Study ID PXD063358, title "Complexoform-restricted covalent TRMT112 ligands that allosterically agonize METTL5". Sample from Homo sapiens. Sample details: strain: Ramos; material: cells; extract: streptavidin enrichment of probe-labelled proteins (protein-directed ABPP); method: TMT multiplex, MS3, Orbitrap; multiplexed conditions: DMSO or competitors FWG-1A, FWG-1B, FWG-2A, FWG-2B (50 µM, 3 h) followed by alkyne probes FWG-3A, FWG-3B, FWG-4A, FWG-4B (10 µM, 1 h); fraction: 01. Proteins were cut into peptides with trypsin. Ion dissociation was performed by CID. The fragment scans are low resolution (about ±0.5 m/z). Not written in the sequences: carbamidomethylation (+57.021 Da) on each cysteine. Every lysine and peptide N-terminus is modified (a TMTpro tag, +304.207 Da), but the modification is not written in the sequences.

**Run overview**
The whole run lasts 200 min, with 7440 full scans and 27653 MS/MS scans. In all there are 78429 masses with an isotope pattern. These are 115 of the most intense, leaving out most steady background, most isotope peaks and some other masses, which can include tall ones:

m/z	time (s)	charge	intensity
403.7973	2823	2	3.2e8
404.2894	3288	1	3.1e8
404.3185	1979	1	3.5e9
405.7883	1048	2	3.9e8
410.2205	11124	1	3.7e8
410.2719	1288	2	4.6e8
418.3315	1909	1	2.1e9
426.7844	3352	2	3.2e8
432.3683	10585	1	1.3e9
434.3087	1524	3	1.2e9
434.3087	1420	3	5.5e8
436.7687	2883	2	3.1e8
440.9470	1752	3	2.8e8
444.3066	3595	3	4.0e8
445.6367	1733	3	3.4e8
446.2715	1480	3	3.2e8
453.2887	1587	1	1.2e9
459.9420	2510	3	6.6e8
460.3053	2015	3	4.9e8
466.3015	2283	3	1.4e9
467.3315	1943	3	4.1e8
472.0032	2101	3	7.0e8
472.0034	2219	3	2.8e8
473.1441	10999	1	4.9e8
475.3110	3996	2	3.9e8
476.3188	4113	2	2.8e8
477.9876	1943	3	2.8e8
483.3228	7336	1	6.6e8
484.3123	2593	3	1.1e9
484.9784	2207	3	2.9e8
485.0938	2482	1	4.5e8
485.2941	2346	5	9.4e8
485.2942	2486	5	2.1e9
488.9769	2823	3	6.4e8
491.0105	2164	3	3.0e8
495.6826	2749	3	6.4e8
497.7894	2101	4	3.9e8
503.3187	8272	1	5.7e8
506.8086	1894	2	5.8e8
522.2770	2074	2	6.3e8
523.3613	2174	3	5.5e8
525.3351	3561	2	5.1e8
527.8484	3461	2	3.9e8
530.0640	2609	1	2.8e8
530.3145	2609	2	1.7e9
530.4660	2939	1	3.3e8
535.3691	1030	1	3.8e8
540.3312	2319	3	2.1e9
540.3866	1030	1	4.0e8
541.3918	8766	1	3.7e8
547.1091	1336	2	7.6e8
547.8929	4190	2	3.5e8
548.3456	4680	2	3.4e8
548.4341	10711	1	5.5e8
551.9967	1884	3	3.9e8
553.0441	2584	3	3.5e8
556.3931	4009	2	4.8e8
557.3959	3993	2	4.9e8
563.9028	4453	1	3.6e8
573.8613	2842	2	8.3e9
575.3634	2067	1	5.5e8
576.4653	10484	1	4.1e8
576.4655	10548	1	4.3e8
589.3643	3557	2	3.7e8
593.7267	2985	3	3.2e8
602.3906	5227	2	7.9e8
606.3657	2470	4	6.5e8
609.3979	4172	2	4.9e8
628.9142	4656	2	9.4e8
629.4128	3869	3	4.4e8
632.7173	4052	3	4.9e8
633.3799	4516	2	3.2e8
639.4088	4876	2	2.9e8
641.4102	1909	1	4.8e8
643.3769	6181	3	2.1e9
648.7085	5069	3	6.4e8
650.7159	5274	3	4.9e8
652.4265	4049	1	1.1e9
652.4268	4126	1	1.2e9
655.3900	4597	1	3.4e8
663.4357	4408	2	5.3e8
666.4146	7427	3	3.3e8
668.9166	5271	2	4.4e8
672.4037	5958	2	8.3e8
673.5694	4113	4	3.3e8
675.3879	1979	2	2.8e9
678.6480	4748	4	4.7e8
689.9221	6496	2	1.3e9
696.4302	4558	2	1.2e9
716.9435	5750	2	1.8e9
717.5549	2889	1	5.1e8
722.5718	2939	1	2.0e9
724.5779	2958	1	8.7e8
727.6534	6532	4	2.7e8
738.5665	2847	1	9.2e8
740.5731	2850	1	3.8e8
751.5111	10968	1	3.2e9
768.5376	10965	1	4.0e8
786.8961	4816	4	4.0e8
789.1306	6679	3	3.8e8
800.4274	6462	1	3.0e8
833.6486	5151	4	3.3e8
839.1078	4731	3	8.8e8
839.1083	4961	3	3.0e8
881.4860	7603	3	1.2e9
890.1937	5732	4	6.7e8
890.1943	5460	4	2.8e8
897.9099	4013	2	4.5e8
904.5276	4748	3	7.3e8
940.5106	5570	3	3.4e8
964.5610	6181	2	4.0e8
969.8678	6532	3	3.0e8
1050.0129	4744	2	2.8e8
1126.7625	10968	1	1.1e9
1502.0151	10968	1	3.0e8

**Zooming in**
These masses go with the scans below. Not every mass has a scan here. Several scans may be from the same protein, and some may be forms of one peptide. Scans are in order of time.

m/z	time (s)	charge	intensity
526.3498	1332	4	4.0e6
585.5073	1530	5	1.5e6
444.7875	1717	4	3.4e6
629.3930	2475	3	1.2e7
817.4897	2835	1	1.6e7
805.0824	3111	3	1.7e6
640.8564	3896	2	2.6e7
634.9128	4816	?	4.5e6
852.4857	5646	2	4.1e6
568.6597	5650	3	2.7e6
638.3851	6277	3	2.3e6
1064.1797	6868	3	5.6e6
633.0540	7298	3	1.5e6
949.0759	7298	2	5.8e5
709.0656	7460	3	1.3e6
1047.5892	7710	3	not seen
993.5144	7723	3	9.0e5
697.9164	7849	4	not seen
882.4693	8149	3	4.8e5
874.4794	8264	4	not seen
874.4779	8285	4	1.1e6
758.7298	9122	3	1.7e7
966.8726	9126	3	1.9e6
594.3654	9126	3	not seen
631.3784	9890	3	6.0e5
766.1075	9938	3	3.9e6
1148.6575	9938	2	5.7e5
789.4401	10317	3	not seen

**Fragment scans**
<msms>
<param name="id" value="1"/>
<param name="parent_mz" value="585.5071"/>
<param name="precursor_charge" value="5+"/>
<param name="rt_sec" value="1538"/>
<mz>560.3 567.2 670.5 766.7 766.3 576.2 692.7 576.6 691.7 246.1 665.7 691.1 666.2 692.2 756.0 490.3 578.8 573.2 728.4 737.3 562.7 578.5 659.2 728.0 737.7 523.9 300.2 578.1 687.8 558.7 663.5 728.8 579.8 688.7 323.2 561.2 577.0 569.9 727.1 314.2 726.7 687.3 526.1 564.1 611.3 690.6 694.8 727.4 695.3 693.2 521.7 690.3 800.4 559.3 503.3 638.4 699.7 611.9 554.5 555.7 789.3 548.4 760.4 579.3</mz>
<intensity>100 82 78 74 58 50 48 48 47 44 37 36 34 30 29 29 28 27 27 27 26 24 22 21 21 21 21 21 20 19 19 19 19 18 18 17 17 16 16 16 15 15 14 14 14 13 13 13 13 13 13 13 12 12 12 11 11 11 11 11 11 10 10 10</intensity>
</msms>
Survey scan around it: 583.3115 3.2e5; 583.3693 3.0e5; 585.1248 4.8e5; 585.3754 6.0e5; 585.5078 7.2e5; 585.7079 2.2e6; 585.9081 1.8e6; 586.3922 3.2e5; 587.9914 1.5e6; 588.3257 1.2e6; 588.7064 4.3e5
Likeliest peptide: unknown

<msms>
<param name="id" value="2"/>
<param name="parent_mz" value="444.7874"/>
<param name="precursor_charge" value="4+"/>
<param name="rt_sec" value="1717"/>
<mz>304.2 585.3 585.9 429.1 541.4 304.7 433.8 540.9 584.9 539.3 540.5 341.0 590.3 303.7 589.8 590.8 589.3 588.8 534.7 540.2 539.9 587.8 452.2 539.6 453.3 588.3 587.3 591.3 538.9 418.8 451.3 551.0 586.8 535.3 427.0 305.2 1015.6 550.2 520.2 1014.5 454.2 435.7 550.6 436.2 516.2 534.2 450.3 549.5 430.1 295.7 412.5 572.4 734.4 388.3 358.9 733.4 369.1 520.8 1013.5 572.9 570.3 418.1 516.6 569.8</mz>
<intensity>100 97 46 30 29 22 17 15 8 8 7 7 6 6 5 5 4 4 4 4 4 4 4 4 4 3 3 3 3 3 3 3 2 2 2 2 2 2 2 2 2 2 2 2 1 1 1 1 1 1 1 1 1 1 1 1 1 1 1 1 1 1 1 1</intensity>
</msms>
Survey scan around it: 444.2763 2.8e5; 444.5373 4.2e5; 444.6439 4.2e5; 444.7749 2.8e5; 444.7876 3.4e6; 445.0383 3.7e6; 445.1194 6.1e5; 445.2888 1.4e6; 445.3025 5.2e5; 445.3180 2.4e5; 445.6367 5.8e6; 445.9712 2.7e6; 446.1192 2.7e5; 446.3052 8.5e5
Likeliest peptide: KVAFDKR - good, 85%
Protein: Structural maintenance of chromosomes protein 2 (SMC2, O95347)
Assignments:
  304.2 y2++
  418.8 b2++
  585.3 b5++

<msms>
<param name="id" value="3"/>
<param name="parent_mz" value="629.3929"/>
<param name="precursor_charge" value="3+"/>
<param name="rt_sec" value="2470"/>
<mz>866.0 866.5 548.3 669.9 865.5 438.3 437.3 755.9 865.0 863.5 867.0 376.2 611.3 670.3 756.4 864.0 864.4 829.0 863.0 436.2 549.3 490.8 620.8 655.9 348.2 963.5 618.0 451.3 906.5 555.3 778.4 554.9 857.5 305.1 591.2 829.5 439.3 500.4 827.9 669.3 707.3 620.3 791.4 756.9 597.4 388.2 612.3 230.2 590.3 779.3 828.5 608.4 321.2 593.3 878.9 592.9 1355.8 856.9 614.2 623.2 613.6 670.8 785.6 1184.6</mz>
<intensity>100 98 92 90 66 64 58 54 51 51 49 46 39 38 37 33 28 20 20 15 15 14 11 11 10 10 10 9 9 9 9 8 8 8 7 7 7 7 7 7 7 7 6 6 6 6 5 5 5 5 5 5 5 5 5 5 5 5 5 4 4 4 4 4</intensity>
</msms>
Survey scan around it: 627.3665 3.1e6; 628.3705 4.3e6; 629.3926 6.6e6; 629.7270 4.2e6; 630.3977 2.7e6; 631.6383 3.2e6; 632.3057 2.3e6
Likeliest peptide: APSFAQKPK - firm, 99%
Protein: Cyclin-G-associated kinase (GAK, O14976)
Assignments:
  348.2 a1
  376.2 b1
  451.3 y1
  490.8 y3++
  548.3 y2
  549.3 y2 isotope
  555.3 y4++
  590.3 y5++
  669.9 b7++
  755.9 y8++
  778.4 b5
  779.3 b5 isotope
  906.5 b6
  963.5 y3-NH3

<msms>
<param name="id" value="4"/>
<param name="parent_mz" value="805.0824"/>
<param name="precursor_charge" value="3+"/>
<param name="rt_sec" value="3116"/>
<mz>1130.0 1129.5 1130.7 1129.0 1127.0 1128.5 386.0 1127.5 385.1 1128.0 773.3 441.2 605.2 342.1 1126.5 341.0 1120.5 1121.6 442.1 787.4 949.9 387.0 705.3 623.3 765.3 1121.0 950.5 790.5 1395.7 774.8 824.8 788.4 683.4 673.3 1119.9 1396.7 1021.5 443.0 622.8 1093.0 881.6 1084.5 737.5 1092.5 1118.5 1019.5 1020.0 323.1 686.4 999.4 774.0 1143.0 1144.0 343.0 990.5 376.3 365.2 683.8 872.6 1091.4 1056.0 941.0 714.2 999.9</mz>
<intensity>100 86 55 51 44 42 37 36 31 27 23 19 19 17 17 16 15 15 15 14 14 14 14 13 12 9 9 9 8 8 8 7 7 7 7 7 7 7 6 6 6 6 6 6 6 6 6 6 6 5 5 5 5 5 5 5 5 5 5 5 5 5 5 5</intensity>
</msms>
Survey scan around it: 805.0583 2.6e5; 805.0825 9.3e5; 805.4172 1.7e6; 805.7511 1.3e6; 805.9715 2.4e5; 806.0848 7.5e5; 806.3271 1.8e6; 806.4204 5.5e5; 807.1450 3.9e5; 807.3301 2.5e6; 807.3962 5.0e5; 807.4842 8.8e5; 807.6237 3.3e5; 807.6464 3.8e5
Likeliest peptide: ACTQPRPNYASNFSVIGAR - good, 90%
Protein: Cyclin-G-associated kinase (GAK, O14976)
Assignments:
  376.3 b1
  765.3 b4
  941.0 b14-H2O++
  949.9 b14++
  950.5 y9
  1019.5 y18++
  1021.5 y10
  1056.0 b16++
  1084.5 b17++
  1120.5 b18++
  1395.7 y13
  1396.7 y13 isotope

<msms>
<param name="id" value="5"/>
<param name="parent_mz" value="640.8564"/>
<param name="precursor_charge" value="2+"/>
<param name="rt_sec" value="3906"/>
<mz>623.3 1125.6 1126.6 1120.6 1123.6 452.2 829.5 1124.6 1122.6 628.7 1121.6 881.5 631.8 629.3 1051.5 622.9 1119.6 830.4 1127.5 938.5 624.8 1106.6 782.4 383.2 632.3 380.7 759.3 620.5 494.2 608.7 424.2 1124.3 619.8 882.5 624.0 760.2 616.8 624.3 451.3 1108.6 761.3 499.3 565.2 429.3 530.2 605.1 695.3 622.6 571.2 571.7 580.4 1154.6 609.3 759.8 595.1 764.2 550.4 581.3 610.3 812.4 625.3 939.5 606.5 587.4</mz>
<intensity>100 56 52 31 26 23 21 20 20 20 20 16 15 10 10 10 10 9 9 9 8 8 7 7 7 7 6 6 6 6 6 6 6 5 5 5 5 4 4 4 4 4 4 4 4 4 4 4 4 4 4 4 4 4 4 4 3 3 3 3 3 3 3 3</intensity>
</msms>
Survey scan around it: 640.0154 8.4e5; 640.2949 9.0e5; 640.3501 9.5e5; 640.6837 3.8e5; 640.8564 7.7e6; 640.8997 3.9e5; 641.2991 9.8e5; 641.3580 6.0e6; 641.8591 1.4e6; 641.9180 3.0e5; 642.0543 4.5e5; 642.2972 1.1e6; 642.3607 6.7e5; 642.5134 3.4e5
Likeliest peptide: FWGSVGPAR - firm, 98%
Protein: GH3 domain-containing protein (GHDC, Q8N2G8)
Assignments:
  383.2 y4-NH3
  424.2 a1
  452.2 b1
  499.3 y5
  620.5 b2-H2O
  631.8 precursor-H2O++
  782.4 b4
  812.4 y8-NH3
  829.5 y8
  830.4 y8 isotope
  881.5 b5
  882.5 b5 isotope
  938.5 b6
  939.5 b6 isotope
  1106.6 b8

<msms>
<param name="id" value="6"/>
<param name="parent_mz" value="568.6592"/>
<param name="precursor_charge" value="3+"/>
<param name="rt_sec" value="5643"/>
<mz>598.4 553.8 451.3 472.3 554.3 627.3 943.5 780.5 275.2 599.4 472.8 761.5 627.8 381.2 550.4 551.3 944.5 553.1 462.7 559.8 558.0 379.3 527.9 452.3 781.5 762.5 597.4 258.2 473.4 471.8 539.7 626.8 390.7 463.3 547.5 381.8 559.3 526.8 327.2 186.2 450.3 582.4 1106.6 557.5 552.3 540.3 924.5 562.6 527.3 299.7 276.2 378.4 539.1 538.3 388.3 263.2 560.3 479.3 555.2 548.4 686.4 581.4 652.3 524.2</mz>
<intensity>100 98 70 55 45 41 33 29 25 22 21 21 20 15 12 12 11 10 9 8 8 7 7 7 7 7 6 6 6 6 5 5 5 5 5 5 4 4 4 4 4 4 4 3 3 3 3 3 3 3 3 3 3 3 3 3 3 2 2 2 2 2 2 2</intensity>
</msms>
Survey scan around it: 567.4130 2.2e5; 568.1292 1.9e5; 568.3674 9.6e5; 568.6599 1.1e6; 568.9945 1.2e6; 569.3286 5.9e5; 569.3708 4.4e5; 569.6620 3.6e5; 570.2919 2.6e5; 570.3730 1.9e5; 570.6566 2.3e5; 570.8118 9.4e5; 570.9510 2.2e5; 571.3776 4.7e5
Likeliest peptide: YLAQYYFK - firm, 99%
Protein: Cell division cycle protein 23 homolog (CDC23, Q9UJX2)
Assignments:
  299.7 y2++
  381.2 y3++
  390.7 b4++
  451.3 y1
  452.3 y1 isotope
  462.7 y4++
  472.3 b5++
  526.8 y5++
  553.8 b6++
  598.4 y2
  599.4 y2 isotope
  627.3 b7++
  652.3 b3
  761.5 y3
  780.5 b4
  781.5 b4 isotope
  924.5 y4
  943.5 b5
  944.5 b5 isotope
  1106.6 b6

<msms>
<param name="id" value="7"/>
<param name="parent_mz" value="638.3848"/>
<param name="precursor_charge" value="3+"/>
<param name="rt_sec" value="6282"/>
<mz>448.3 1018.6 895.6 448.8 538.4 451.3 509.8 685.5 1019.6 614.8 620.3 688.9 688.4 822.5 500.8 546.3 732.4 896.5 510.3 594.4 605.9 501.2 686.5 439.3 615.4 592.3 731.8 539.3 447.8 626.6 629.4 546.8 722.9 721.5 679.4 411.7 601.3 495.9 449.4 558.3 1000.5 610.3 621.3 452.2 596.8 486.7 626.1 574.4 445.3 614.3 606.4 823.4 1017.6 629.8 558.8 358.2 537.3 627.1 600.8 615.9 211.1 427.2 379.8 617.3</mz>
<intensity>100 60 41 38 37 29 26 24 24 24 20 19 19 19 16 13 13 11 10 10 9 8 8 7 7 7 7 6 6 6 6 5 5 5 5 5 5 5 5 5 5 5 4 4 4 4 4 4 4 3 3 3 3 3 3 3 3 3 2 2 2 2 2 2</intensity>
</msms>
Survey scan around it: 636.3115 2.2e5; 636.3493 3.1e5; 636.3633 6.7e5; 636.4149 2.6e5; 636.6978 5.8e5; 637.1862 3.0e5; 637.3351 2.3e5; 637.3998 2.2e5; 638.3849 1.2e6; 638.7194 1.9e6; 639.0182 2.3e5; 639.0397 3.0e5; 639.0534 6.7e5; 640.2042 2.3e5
Likeliest peptide: AVVM[Oxidation]TPVPLFSK - firm, 99%
Protein: Cyclin-G-associated kinase (GAK, O14976)
Assignments:
  448.3 y5++
  451.3 y1
  452.2 y1 isotope
  500.8 b7-H2O++
  509.8 b7++
  538.4 y2
  539.3 y2 isotope
  546.3 y7++ or a3
  558.3 b8++
  574.4 b3
  596.8 y8++
  605.9 b9-H2O++
  614.8 b9++
  685.5 y3
  686.5 y3 isotope
  688.4 b10++
  721.5 b4
  732.4 b11++
  822.5 b5
  823.4 b5 isotope
  895.6 y5
  896.5 y5 isotope
  1018.6 b7
  1019.6 b7 isotope

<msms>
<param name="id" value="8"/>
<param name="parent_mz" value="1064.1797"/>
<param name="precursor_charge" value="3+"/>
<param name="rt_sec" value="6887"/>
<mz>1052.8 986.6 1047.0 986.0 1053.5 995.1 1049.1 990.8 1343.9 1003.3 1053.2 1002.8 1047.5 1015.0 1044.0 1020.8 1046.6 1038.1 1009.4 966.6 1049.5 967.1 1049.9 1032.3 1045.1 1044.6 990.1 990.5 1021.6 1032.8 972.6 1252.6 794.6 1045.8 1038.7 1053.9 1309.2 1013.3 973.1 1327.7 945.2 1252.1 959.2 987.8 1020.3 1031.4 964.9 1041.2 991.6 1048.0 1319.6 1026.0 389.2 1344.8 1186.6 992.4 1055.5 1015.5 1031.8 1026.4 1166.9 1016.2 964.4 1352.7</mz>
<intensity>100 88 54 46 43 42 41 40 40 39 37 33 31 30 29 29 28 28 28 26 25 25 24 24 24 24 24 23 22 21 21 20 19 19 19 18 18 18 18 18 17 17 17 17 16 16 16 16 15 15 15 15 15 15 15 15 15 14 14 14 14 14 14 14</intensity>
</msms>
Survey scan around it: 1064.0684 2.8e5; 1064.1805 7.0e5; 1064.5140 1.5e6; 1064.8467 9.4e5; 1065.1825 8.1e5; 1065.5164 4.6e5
Likeliest peptide: unassigned

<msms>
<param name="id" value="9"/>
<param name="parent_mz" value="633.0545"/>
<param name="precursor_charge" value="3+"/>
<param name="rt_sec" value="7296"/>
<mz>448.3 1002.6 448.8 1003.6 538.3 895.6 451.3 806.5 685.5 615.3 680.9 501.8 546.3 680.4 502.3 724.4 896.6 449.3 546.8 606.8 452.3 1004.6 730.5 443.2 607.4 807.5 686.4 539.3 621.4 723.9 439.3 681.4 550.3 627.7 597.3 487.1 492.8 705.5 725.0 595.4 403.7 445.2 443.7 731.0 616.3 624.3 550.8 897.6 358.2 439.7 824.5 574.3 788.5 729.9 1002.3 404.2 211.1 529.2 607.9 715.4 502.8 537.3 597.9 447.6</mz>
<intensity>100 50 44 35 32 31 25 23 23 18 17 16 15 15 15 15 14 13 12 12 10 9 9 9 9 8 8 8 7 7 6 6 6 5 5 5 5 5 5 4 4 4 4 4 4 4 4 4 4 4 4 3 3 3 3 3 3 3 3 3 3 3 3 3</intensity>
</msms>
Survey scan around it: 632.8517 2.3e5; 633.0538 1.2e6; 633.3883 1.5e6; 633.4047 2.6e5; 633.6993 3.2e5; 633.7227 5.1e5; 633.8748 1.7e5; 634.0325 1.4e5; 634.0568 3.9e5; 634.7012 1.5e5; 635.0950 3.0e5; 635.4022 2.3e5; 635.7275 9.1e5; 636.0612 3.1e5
Relative to scan 7, this peptide measures about 15.99 Da lighter. The peaks in common include that scan's y1, y2, y3, y5 and y5++. Shifted by that mass, divided by the ion's charge: that scan's b4 to 705.5, b5 to 806.5, b7 to 1002.6, b7++ to 501.8, b9++ to 606.8.
Likeliest peptide: AVVMTPVPLFSK - firm, 99%
Protein: Cyclin-G-associated kinase (GAK, O14976)
Assignments:
  443.2 b6-H2O++
  448.3 y5++
  451.3 y1
  492.8 b7-H2O++
  501.8 b7++
  538.3 y2
  539.3 y2 isotope
  546.3 y7++
  606.8 b9++
  680.9 b10++
  685.5 y3
  686.4 y3 isotope
  705.5 b4
  724.4 b11++
  788.5 b5-H2O
  806.5 b5
  807.5 b5 isotope
  895.6 y5
  896.6 y5 isotope
  1002.6 b7
  1003.6 b7 isotope

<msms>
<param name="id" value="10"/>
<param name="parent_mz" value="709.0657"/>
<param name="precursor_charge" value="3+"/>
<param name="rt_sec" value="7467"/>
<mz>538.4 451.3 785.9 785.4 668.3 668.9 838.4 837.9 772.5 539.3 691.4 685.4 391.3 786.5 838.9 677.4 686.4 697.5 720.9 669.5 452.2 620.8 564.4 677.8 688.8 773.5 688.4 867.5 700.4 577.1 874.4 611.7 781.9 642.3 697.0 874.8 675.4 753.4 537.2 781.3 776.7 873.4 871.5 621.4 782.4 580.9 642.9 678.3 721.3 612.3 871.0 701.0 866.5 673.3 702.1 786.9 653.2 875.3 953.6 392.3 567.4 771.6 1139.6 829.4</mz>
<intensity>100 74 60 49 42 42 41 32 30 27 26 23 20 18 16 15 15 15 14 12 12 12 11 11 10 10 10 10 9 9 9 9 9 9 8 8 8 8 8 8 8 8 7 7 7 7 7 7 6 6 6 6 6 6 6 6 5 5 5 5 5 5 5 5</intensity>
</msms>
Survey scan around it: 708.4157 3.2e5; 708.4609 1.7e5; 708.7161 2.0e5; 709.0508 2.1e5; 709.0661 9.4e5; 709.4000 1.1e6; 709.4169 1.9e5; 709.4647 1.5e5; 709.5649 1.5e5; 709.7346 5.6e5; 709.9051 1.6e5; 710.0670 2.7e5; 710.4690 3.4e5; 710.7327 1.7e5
Likeliest peptide: YVWLSGETLSFSK - firm, 99%
Protein: RasGAP-activating-like protein 1 (RASAL1, O95294)
Assignments:
  451.3 y1
  452.2 y1 isotope
  538.4 y2
  567.4 b2
  620.8 b8++
  668.3 b9-H2O++ or y3-NH3
  677.4 b9++
  685.4 y3
  720.9 b10++
  753.4 b3
  772.5 y4
  773.5 y4 isotope
  785.4 b11-H2O++
  838.4 b12++
  866.5 b4
  867.5 y5-H2O
  953.6 b5
  1139.6 b7

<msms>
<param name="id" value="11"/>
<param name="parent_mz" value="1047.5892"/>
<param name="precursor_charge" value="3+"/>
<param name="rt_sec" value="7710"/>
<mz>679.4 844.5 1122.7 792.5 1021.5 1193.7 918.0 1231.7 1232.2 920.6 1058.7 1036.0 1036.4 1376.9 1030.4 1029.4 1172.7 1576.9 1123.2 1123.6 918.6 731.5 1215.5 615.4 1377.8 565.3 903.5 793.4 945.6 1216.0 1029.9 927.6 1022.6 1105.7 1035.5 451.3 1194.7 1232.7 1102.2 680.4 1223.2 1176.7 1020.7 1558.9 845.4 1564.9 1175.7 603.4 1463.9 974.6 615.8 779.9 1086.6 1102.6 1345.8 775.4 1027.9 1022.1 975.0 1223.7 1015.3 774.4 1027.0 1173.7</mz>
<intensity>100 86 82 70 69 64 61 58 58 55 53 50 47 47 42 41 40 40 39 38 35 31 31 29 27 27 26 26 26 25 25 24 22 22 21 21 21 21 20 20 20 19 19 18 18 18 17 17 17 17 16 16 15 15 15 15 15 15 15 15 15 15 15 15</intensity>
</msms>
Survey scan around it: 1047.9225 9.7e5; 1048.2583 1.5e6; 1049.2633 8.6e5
Likeliest peptide: GQIQITINGFSISNGLATTQINNK - firm, 99%
Protein: UDP-N-acetylglucosamine--peptide N-acetylglucosaminyltransferase 110 kDa subunit (OGT, O15294)
Assignments:
  451.3 y1
  565.3 y2
  603.4 b3
  679.4 y3
  680.4 y3 isotope
  731.5 b4
  775.4 y4-NH3
  792.5 y4
  793.4 y4 isotope
  844.5 b5
  845.4 b5 isotope
  903.5 y5-NH3
  918.0 b15++
  920.6 y5
  927.6 b6-H2O
  945.6 b6
  974.6 b16++
  1021.5 y6
  1058.7 b7
  1102.2 b19-H2O++
  1105.7 y7-NH3
  1122.7 y7
  1172.7 b8
  1173.7 b8 isotope
  1176.7 y8-NH3
  1193.7 y8
  1194.7 y8 isotope
  1231.7 b21++
  1345.8 b23++ or y10-H2O
  1376.9 b10
  1377.8 b10 isotope
  1463.9 b11
  1558.9 b12-H2O
  1564.9 y12
  1576.9 b12

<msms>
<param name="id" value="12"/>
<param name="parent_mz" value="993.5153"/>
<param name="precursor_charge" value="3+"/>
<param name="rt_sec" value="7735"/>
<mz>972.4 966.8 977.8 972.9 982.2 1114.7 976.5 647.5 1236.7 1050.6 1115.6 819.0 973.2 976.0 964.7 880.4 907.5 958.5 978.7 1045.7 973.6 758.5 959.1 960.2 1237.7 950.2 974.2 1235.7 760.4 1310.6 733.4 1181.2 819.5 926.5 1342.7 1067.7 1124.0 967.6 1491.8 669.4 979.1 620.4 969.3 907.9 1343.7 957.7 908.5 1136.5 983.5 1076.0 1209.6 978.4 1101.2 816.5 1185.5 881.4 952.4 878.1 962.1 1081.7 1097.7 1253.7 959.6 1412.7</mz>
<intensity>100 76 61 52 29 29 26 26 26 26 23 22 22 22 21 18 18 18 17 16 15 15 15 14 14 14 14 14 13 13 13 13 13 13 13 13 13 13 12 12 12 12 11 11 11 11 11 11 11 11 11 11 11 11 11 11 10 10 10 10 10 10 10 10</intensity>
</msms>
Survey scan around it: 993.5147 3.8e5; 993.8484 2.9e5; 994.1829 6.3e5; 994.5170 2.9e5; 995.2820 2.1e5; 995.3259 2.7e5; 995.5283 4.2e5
Likeliest peptide: VQDLFCSVGLNVNNPHFLIM[Oxidation]QGR - firm, 99%
Protein: Structural maintenance of chromosomes protein 2 (SMC2, O95347)
Assignments:
  620.4 y5
  647.5 b3
  733.4 y6
  760.4 b4
  819.0 b12++
  880.4 y7
  881.4 y7 isotope
  907.5 b5
  972.4 b15-H2O++
  1067.7 b6
  1114.7 y9
  1115.6 y9 isotope
  1136.5 b7-H2O
  1235.7 b8-H2O
  1236.7 b19++ or b8-NH3
  1253.7 b8
  1310.6 b9
  1342.7 y11
  1343.7 y11 isotope

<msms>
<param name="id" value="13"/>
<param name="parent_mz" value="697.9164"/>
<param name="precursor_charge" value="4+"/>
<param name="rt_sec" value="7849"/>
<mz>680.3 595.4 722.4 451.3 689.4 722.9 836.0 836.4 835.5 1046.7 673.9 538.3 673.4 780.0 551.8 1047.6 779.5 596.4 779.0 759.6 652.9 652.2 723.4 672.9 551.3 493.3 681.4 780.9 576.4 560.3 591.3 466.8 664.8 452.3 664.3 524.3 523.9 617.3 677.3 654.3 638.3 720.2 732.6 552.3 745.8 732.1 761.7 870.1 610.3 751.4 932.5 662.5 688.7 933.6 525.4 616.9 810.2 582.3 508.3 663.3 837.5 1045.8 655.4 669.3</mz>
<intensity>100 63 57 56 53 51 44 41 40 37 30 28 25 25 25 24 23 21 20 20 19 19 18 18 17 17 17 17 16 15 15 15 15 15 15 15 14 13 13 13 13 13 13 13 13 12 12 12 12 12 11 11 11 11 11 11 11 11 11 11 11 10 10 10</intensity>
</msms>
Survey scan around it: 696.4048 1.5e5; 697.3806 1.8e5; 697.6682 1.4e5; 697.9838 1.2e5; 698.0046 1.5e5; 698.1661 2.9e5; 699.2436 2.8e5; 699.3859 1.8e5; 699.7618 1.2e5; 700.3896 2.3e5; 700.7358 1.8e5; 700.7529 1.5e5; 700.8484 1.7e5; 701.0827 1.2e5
Likeliest peptide: ASIPATSAVQNVLINPSLIGSK - good, 90%
Protein: Transcription initiation factor TFIID subunit 9 (TAF9, Q16594)
Assignments:
  451.3 y1
  452.3 y1 isotope
  538.3 y2
  576.4 b3
  595.4 y3
  596.4 y3 isotope
  672.9 b11++
  673.4 b4
  722.4 b12++
  779.0 b13++
  780.0 y12++
  836.0 b14++
  932.5 b7

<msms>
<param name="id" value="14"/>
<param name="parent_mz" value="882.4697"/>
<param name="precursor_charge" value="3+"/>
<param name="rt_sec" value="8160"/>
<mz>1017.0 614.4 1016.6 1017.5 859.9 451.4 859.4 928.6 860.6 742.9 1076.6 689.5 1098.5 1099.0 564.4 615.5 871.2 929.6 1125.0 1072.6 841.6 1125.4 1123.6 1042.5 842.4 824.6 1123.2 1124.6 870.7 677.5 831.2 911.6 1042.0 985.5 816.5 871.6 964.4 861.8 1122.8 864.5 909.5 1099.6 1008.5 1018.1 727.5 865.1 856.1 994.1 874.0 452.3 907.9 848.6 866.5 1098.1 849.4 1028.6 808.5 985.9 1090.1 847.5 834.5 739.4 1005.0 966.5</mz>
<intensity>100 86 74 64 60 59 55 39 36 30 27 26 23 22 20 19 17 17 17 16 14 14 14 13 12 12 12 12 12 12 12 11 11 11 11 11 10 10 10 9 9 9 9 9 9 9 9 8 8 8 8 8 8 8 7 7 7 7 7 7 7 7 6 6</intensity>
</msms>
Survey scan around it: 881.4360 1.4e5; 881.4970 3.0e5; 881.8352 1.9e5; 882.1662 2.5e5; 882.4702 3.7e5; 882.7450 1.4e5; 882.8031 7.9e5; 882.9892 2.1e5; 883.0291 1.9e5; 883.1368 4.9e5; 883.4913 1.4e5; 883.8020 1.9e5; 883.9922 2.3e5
Likeliest peptide: VMGFGLYLM[Oxidation]DGNVSNIYK - good, 90%
Protein: Cytoplasmic FMR1-interacting protein 2 (CYFIP2, Q96F07)
Assignments:
  451.4 y1
  452.3 y1 isotope
  564.4 a3
  614.4 y2
  615.5 y2 isotope
  727.5 y3
  739.4 b4
  841.6 y4
  859.4 b13++
  909.5 b6
  911.6 y5-NH3
  928.6 y5
  929.6 y5 isotope
  1016.6 b16++
  1072.6 b7
  1098.1 b17++
  1123.6 y7-H2O
  1124.6 y7-H2O isotope

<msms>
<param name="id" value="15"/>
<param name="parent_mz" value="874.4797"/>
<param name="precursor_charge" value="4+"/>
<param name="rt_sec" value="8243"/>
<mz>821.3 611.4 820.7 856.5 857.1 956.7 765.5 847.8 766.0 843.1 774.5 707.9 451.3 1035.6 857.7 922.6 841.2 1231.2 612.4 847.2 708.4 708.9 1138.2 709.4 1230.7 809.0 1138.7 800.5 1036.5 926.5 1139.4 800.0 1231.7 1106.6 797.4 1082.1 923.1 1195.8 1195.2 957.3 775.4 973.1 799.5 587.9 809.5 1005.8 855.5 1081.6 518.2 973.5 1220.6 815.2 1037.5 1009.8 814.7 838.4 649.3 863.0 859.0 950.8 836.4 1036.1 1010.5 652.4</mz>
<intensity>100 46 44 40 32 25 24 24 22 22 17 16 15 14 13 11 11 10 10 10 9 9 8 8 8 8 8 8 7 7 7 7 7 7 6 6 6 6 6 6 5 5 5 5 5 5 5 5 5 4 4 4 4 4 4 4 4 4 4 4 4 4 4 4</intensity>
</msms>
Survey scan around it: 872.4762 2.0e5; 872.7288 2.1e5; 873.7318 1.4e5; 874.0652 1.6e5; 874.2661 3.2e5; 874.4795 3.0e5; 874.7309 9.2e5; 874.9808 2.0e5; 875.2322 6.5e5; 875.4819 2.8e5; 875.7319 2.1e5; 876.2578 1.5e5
Likeliest peptide: KNPLIEIISINTGCLNACTYCK - firm, 99%
Protein: Threonylcarbamoyladenosine tRNA methylthiotransferase (CDKAL1, Q5VV42)
Assignments:
  451.3 y1
  611.4 y2
  612.4 y2 isotope
  765.5 b8++
  774.5 y3
  775.4 y3 isotope
  922.6 b11++
  1035.6 y5
  1106.6 y6
  1138.2 b15++
  1195.2 b16++
  1220.6 y7

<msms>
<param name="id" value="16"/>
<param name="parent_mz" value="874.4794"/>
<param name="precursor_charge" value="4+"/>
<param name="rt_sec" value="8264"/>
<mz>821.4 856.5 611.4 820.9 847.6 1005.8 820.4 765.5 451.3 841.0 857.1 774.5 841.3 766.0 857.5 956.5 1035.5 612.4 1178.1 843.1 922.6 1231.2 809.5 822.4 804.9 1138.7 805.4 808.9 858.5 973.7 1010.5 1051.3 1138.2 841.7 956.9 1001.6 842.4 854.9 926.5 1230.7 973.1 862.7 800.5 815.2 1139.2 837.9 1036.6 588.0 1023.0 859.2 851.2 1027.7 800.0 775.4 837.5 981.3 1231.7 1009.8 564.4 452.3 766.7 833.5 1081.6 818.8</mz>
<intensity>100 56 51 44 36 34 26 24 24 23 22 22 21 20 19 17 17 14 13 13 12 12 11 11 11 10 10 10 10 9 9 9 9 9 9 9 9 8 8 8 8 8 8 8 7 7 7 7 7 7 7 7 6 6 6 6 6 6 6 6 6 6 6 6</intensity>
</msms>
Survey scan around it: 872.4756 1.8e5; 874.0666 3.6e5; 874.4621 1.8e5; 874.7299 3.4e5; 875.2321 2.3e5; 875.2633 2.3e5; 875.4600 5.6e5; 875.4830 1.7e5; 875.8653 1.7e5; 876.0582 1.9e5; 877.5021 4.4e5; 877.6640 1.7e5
The same precursor as scan 15 and at about the same time. Shared peaks include scan 15's b8++, b11++, b15++, y1, y2, y3 and y5.
Likeliest peptide: KNPLIEIISINTGCLNACTYCK - firm, 99%
Protein: Threonylcarbamoyladenosine tRNA methylthiotransferase (CDKAL1, Q5VV42)
Assignments:
  451.3 y1
  452.3 y1 isotope
  588.0 b5++
  611.4 y2
  612.4 y2 isotope
  765.5 b8++
  774.5 y3
  775.4 y3 isotope
  922.6 b11++
  973.1 b12++
  1001.6 b13++
  1035.5 y5
  1036.6 y5 isotope
  1081.6 b14++
  1138.7 b15++
  1231.2 b17++

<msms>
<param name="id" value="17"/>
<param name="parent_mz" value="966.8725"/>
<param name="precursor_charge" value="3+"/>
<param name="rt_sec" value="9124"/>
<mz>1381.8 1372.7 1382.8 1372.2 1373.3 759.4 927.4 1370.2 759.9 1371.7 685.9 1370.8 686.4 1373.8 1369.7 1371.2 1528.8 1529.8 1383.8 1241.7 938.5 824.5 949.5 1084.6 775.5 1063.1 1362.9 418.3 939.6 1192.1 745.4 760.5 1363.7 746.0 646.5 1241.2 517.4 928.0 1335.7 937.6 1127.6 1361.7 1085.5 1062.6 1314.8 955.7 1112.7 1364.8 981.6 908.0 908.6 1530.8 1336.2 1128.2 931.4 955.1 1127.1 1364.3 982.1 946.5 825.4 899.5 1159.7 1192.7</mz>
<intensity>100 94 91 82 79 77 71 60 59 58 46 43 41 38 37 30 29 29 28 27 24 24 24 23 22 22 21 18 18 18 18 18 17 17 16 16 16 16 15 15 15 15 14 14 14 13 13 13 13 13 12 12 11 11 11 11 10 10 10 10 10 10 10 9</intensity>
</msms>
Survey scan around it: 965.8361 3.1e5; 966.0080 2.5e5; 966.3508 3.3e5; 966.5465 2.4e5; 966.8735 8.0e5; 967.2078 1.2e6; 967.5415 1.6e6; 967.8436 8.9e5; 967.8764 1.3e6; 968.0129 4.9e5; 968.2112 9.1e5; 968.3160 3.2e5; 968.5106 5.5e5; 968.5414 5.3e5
Likeliest peptide: LVEEYKFPSLFINQFYPR - firm, 99%
Protein: Threonylcarbamoyladenosine tRNA methylthiotransferase (CDKAL1, Q5VV42)
Assignments:
  418.3 b1
  517.4 b2
  646.5 b3
  685.9 b6++
  759.4 b7++
  775.5 b4
  824.5 y6
  825.4 y6 isotope
  908.0 b10++
  937.6 y7
  938.5 b5
  939.6 b5 isotope
  1062.6 y14++
  1084.6 y8
  1085.5 y8 isotope
  1127.6 y15++
  1192.1 y16++
  1241.2 y17++
  1362.9 b17++
  1370.8 b6
  1381.8 y11
  1382.8 y11 isotope
  1528.8 y12
  1529.8 y12 isotope

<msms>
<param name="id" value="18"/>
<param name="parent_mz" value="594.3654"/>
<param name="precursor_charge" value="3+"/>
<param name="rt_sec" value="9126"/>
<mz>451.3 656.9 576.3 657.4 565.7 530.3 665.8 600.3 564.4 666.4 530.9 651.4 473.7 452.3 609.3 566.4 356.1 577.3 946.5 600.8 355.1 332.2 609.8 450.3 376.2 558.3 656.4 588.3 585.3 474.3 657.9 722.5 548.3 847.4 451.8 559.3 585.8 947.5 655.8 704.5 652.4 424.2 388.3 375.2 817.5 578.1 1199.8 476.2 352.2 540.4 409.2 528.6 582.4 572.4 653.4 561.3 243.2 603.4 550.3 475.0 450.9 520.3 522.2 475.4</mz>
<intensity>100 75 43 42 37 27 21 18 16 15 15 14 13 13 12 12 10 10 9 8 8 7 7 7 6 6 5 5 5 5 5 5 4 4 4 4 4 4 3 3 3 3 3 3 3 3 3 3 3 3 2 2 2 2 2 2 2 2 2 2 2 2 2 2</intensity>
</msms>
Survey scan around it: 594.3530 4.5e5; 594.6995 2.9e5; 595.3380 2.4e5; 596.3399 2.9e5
Likeliest peptide: LWNEVLASLK - firm, 99%
Protein: E3 ubiquitin-protein ligase UHRF1 (UHRF1, Q96T88)
Assignments:
  451.3 y1
  473.7 b5++
  530.3 b6++
  564.4 y2
  565.7 b7++
  576.3 a2
  600.3 b8-H2O++
  609.3 b8++
  651.4 y3
  652.4 y3 isotope
  656.9 b9-H2O++
  665.8 b9++
  704.5 y4-H2O
  722.5 y4
  847.4 b4
  946.5 b5
  947.5 b5 isotope

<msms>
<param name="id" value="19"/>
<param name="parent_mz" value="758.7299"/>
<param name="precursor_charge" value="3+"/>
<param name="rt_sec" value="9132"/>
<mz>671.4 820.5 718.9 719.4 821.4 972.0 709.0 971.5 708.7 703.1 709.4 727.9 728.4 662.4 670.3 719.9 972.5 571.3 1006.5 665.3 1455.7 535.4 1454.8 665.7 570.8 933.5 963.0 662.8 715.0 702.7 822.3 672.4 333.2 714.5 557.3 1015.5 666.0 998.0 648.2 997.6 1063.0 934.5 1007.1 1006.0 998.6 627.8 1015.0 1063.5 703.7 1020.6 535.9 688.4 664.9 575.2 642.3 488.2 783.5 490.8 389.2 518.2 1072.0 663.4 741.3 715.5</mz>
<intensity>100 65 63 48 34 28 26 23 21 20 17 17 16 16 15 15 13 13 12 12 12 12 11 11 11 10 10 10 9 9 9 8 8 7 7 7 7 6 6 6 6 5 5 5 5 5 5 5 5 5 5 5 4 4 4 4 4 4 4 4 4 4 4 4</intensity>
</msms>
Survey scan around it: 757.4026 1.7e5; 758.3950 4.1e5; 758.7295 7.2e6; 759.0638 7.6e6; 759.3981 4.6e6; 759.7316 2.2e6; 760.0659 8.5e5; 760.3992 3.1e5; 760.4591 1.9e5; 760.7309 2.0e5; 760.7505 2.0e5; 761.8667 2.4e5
Likeliest peptide: none found

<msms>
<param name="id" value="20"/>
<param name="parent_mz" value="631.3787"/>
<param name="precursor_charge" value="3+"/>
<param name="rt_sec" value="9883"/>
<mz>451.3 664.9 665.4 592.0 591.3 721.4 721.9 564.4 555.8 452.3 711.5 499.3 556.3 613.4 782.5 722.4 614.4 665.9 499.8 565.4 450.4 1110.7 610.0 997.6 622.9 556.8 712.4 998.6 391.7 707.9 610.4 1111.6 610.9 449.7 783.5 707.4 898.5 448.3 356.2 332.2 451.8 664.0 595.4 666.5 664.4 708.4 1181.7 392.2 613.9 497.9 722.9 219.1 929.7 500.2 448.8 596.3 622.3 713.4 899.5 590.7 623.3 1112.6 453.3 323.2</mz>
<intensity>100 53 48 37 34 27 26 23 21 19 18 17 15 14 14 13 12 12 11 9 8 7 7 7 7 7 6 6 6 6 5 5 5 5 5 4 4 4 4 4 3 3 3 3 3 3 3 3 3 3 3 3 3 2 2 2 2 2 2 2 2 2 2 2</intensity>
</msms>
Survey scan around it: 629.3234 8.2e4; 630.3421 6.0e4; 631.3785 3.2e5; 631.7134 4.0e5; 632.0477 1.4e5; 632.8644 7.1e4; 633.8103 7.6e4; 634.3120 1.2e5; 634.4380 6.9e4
Likeliest peptide: FAFVEVIAM[Oxidation]IK - firm, 99%
Protein: Cytoplasmic FMR1-interacting protein 2 (CYFIP2, Q96F07)
Assignments:
  448.3 y5++
  451.3 y1
  497.9 y6++
  499.3 b6++
  555.8 b7++
  564.4 y2
  565.4 y2 isotope
  591.3 b8++
  664.9 b9++
  711.5 y3
  712.4 y3 isotope
  721.9 b10++
  782.5 y4
  783.5 y4 isotope
  898.5 b5
  899.5 b5 isotope
  997.6 b6
  1110.7 b7
  1111.6 b7 isotope
  1181.7 b8

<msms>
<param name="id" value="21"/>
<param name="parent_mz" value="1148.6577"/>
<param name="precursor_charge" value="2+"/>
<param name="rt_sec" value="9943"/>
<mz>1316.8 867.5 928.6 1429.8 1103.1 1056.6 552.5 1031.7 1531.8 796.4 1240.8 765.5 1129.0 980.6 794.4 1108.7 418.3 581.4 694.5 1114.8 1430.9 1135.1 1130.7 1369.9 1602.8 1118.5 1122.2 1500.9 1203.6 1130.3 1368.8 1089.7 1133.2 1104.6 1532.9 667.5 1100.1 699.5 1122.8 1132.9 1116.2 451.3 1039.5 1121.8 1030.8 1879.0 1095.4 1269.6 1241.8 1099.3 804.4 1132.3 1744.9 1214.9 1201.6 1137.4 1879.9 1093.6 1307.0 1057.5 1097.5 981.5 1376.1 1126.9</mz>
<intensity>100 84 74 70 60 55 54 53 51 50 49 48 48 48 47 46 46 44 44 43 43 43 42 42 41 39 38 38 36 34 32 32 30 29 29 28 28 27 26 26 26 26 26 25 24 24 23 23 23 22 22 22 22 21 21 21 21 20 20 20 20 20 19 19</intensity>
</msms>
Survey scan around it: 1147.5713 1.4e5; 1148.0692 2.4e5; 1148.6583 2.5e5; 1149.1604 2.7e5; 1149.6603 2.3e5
Likeliest peptide: LYIAYQFLLAEDTK - firm, 99%
Protein: Structural maintenance of chromosomes protein 2 (SMC2, O95347)
Assignments:
  418.3 b1
  451.3 y1
  552.5 y2
  581.4 b2
  667.5 y3
  694.5 b3
  765.5 b4
  796.4 y4
  867.5 y5
  928.6 b5
  980.6 y6
  981.5 y6 isotope
  1039.5 b6-NH3
  1056.6 b6
  1057.5 b6 isotope
  1093.6 y7
  1203.6 b7
  1240.8 y8
  1241.8 y8 isotope
  1316.8 b8
  1368.8 y9
  1429.8 b9
  1430.9 b9 isotope
  1500.9 b10
  1531.8 y10
  1532.9 y10 isotope
  1602.8 y11
  1744.9 b12
  1879.0 y13
  1879.9 y13 isotope

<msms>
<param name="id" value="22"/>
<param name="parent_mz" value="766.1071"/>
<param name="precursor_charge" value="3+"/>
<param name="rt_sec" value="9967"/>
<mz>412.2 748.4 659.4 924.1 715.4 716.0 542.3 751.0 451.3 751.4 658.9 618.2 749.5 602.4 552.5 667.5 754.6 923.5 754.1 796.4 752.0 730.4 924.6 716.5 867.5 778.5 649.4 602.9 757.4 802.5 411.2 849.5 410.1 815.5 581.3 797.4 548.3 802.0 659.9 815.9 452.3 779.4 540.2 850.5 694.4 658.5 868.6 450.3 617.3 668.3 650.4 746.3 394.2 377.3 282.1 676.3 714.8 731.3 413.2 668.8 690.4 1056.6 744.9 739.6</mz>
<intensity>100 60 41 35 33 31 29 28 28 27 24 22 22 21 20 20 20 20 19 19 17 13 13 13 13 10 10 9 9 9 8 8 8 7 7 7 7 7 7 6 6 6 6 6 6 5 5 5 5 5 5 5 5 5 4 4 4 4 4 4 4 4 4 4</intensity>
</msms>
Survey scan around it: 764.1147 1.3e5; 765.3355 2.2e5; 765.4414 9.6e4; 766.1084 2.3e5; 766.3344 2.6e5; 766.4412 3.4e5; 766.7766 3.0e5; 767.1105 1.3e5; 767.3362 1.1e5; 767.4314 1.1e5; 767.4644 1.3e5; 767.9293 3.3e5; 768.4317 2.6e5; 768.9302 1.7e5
Same neutral mass as scan 21, in a different charge state and at about the same time. Shared peaks include that scan's b3, b6, y1, y2, y3, y4 and y5.
Likeliest peptide: LYIAYQFLLAEDTK - good, 90%
Protein: Structural maintenance of chromosomes protein 2 (SMC2, O95347)
Assignments:
  451.3 y1
  452.3 y1 isotope
  552.5 y2
  602.4 b7++
  649.4 y3-H2O
  658.9 b8++
  667.5 y3
  668.3 y3 isotope
  694.4 b3
  715.4 b9++
  751.0 b10++
  757.4 y10-H2O++
  778.5 y4-H2O
  796.4 y4
  797.4 y4 isotope
  802.0 y11++
  815.5 b11++
  867.5 y5
  868.6 y5 isotope
  923.5 b13++
  1056.6 b6

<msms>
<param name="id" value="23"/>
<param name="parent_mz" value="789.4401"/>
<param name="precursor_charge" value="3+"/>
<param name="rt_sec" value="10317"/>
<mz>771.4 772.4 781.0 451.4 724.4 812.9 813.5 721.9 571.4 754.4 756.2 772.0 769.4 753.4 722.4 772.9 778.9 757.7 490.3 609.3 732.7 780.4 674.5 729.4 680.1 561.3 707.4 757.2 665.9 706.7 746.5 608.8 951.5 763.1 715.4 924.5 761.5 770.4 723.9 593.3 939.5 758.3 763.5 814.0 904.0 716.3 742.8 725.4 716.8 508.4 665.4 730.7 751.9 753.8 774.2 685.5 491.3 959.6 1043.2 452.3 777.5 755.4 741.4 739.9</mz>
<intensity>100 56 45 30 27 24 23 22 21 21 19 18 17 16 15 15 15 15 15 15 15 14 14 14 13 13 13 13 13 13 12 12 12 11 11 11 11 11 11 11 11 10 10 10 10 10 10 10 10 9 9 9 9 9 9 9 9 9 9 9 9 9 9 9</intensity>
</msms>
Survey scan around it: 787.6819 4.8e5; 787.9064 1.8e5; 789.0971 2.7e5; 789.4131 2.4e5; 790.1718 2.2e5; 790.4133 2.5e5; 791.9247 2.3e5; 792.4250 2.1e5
Likeliest peptide: LPPQYALELLTVYAWER - good, 90%
Protein: 2'-5'-oligoadenylate synthase 1 (OAS1, P00973)
Assignments:
  490.3 y3
  561.3 y4
  665.4 b9++
  721.9 b10++
  724.4 y5
  725.4 y5 isotope
  732.7 y12++
  924.5 y7

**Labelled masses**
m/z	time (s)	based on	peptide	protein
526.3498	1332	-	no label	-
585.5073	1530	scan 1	no label	-
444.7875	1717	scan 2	KVAFDKR	SMC2
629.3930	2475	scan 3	APSFAQKPK	GAK
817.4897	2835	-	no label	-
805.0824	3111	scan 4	ACTQPRPNYASNFSVIGAR	GAK
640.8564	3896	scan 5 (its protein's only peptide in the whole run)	FWGSVGPAR	GHDC (rests on one peptide)
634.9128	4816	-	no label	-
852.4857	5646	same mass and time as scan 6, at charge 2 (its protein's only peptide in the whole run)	YLAQYYFK	CDC23 (rests on one peptide)
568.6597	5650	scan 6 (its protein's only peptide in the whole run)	YLAQYYFK	CDC23 (rests on one peptide)
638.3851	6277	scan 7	AVVM[Oxidation]TPVPLFSK	GAK
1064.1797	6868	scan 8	no label	-
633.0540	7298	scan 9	AVVMTPVPLFSK	GAK
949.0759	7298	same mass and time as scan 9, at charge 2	AVVMTPVPLFSK	GAK
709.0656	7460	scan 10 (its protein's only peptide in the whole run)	YVWLSGETLSFSK	RASAL1 (rests on one peptide)
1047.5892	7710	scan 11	GQIQITINGFSISNGLATTQINNK	OGT
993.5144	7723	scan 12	VQDLFCSVGLNVNNPHFLIM[Oxidation]QGR	SMC2
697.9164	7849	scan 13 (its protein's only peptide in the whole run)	ASIPATSAVQNVLINPSLIGSK	TAF9 (rests on one peptide)
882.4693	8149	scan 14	VMGFGLYLM[Oxidation]DGNVSNIYK	CYFIP2
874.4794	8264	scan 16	KNPLIEIISINTGCLNACTYCK	CDKAL1
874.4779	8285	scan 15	KNPLIEIISINTGCLNACTYCK	CDKAL1
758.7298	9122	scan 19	no label	-
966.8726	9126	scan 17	LVEEYKFPSLFINQFYPR	CDKAL1
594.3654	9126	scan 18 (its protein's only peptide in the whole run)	LWNEVLASLK	UHRF1 (rests on one peptide)
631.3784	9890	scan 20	FAFVEVIAM[Oxidation]IK	CYFIP2
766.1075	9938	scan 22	LYIAYQFLLAEDTK	SMC2
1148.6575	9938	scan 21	LYIAYQFLLAEDTK	SMC2
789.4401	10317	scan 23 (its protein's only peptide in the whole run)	LPPQYALELLTVYAWER	OAS1 (rests on one peptide)

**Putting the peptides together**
- Scans 2, 12, 21 and 22: 3 peptides of Structural maintenance of chromosomes protein 2 (SMC2, O95347). These scans cover residues 127-149, 233-246 and 638-644 of its 1197 residues.
- Scans 3, 4, 7 and 9: 3 peptides of Cyclin-G-associated kinase (GAK, O14976). These scans cover residues 579-590, 1141-1159 and 1166-1174 of its 1311 residues.
- Scans 14 and 20: 2 peptides of Cytoplasmic FMR1-interacting protein 2 (CYFIP2, Q96F07). These scans cover residues 266-283 and 448-458 of its 1278 residues.
- Scans 15, 16 and 17: 2 peptides of Threonylcarbamoyladenosine tRNA methylthiotransferase (CDKAL1, Q5VV42). These scans cover residues 201-222 and 380-397 of its 579 residues.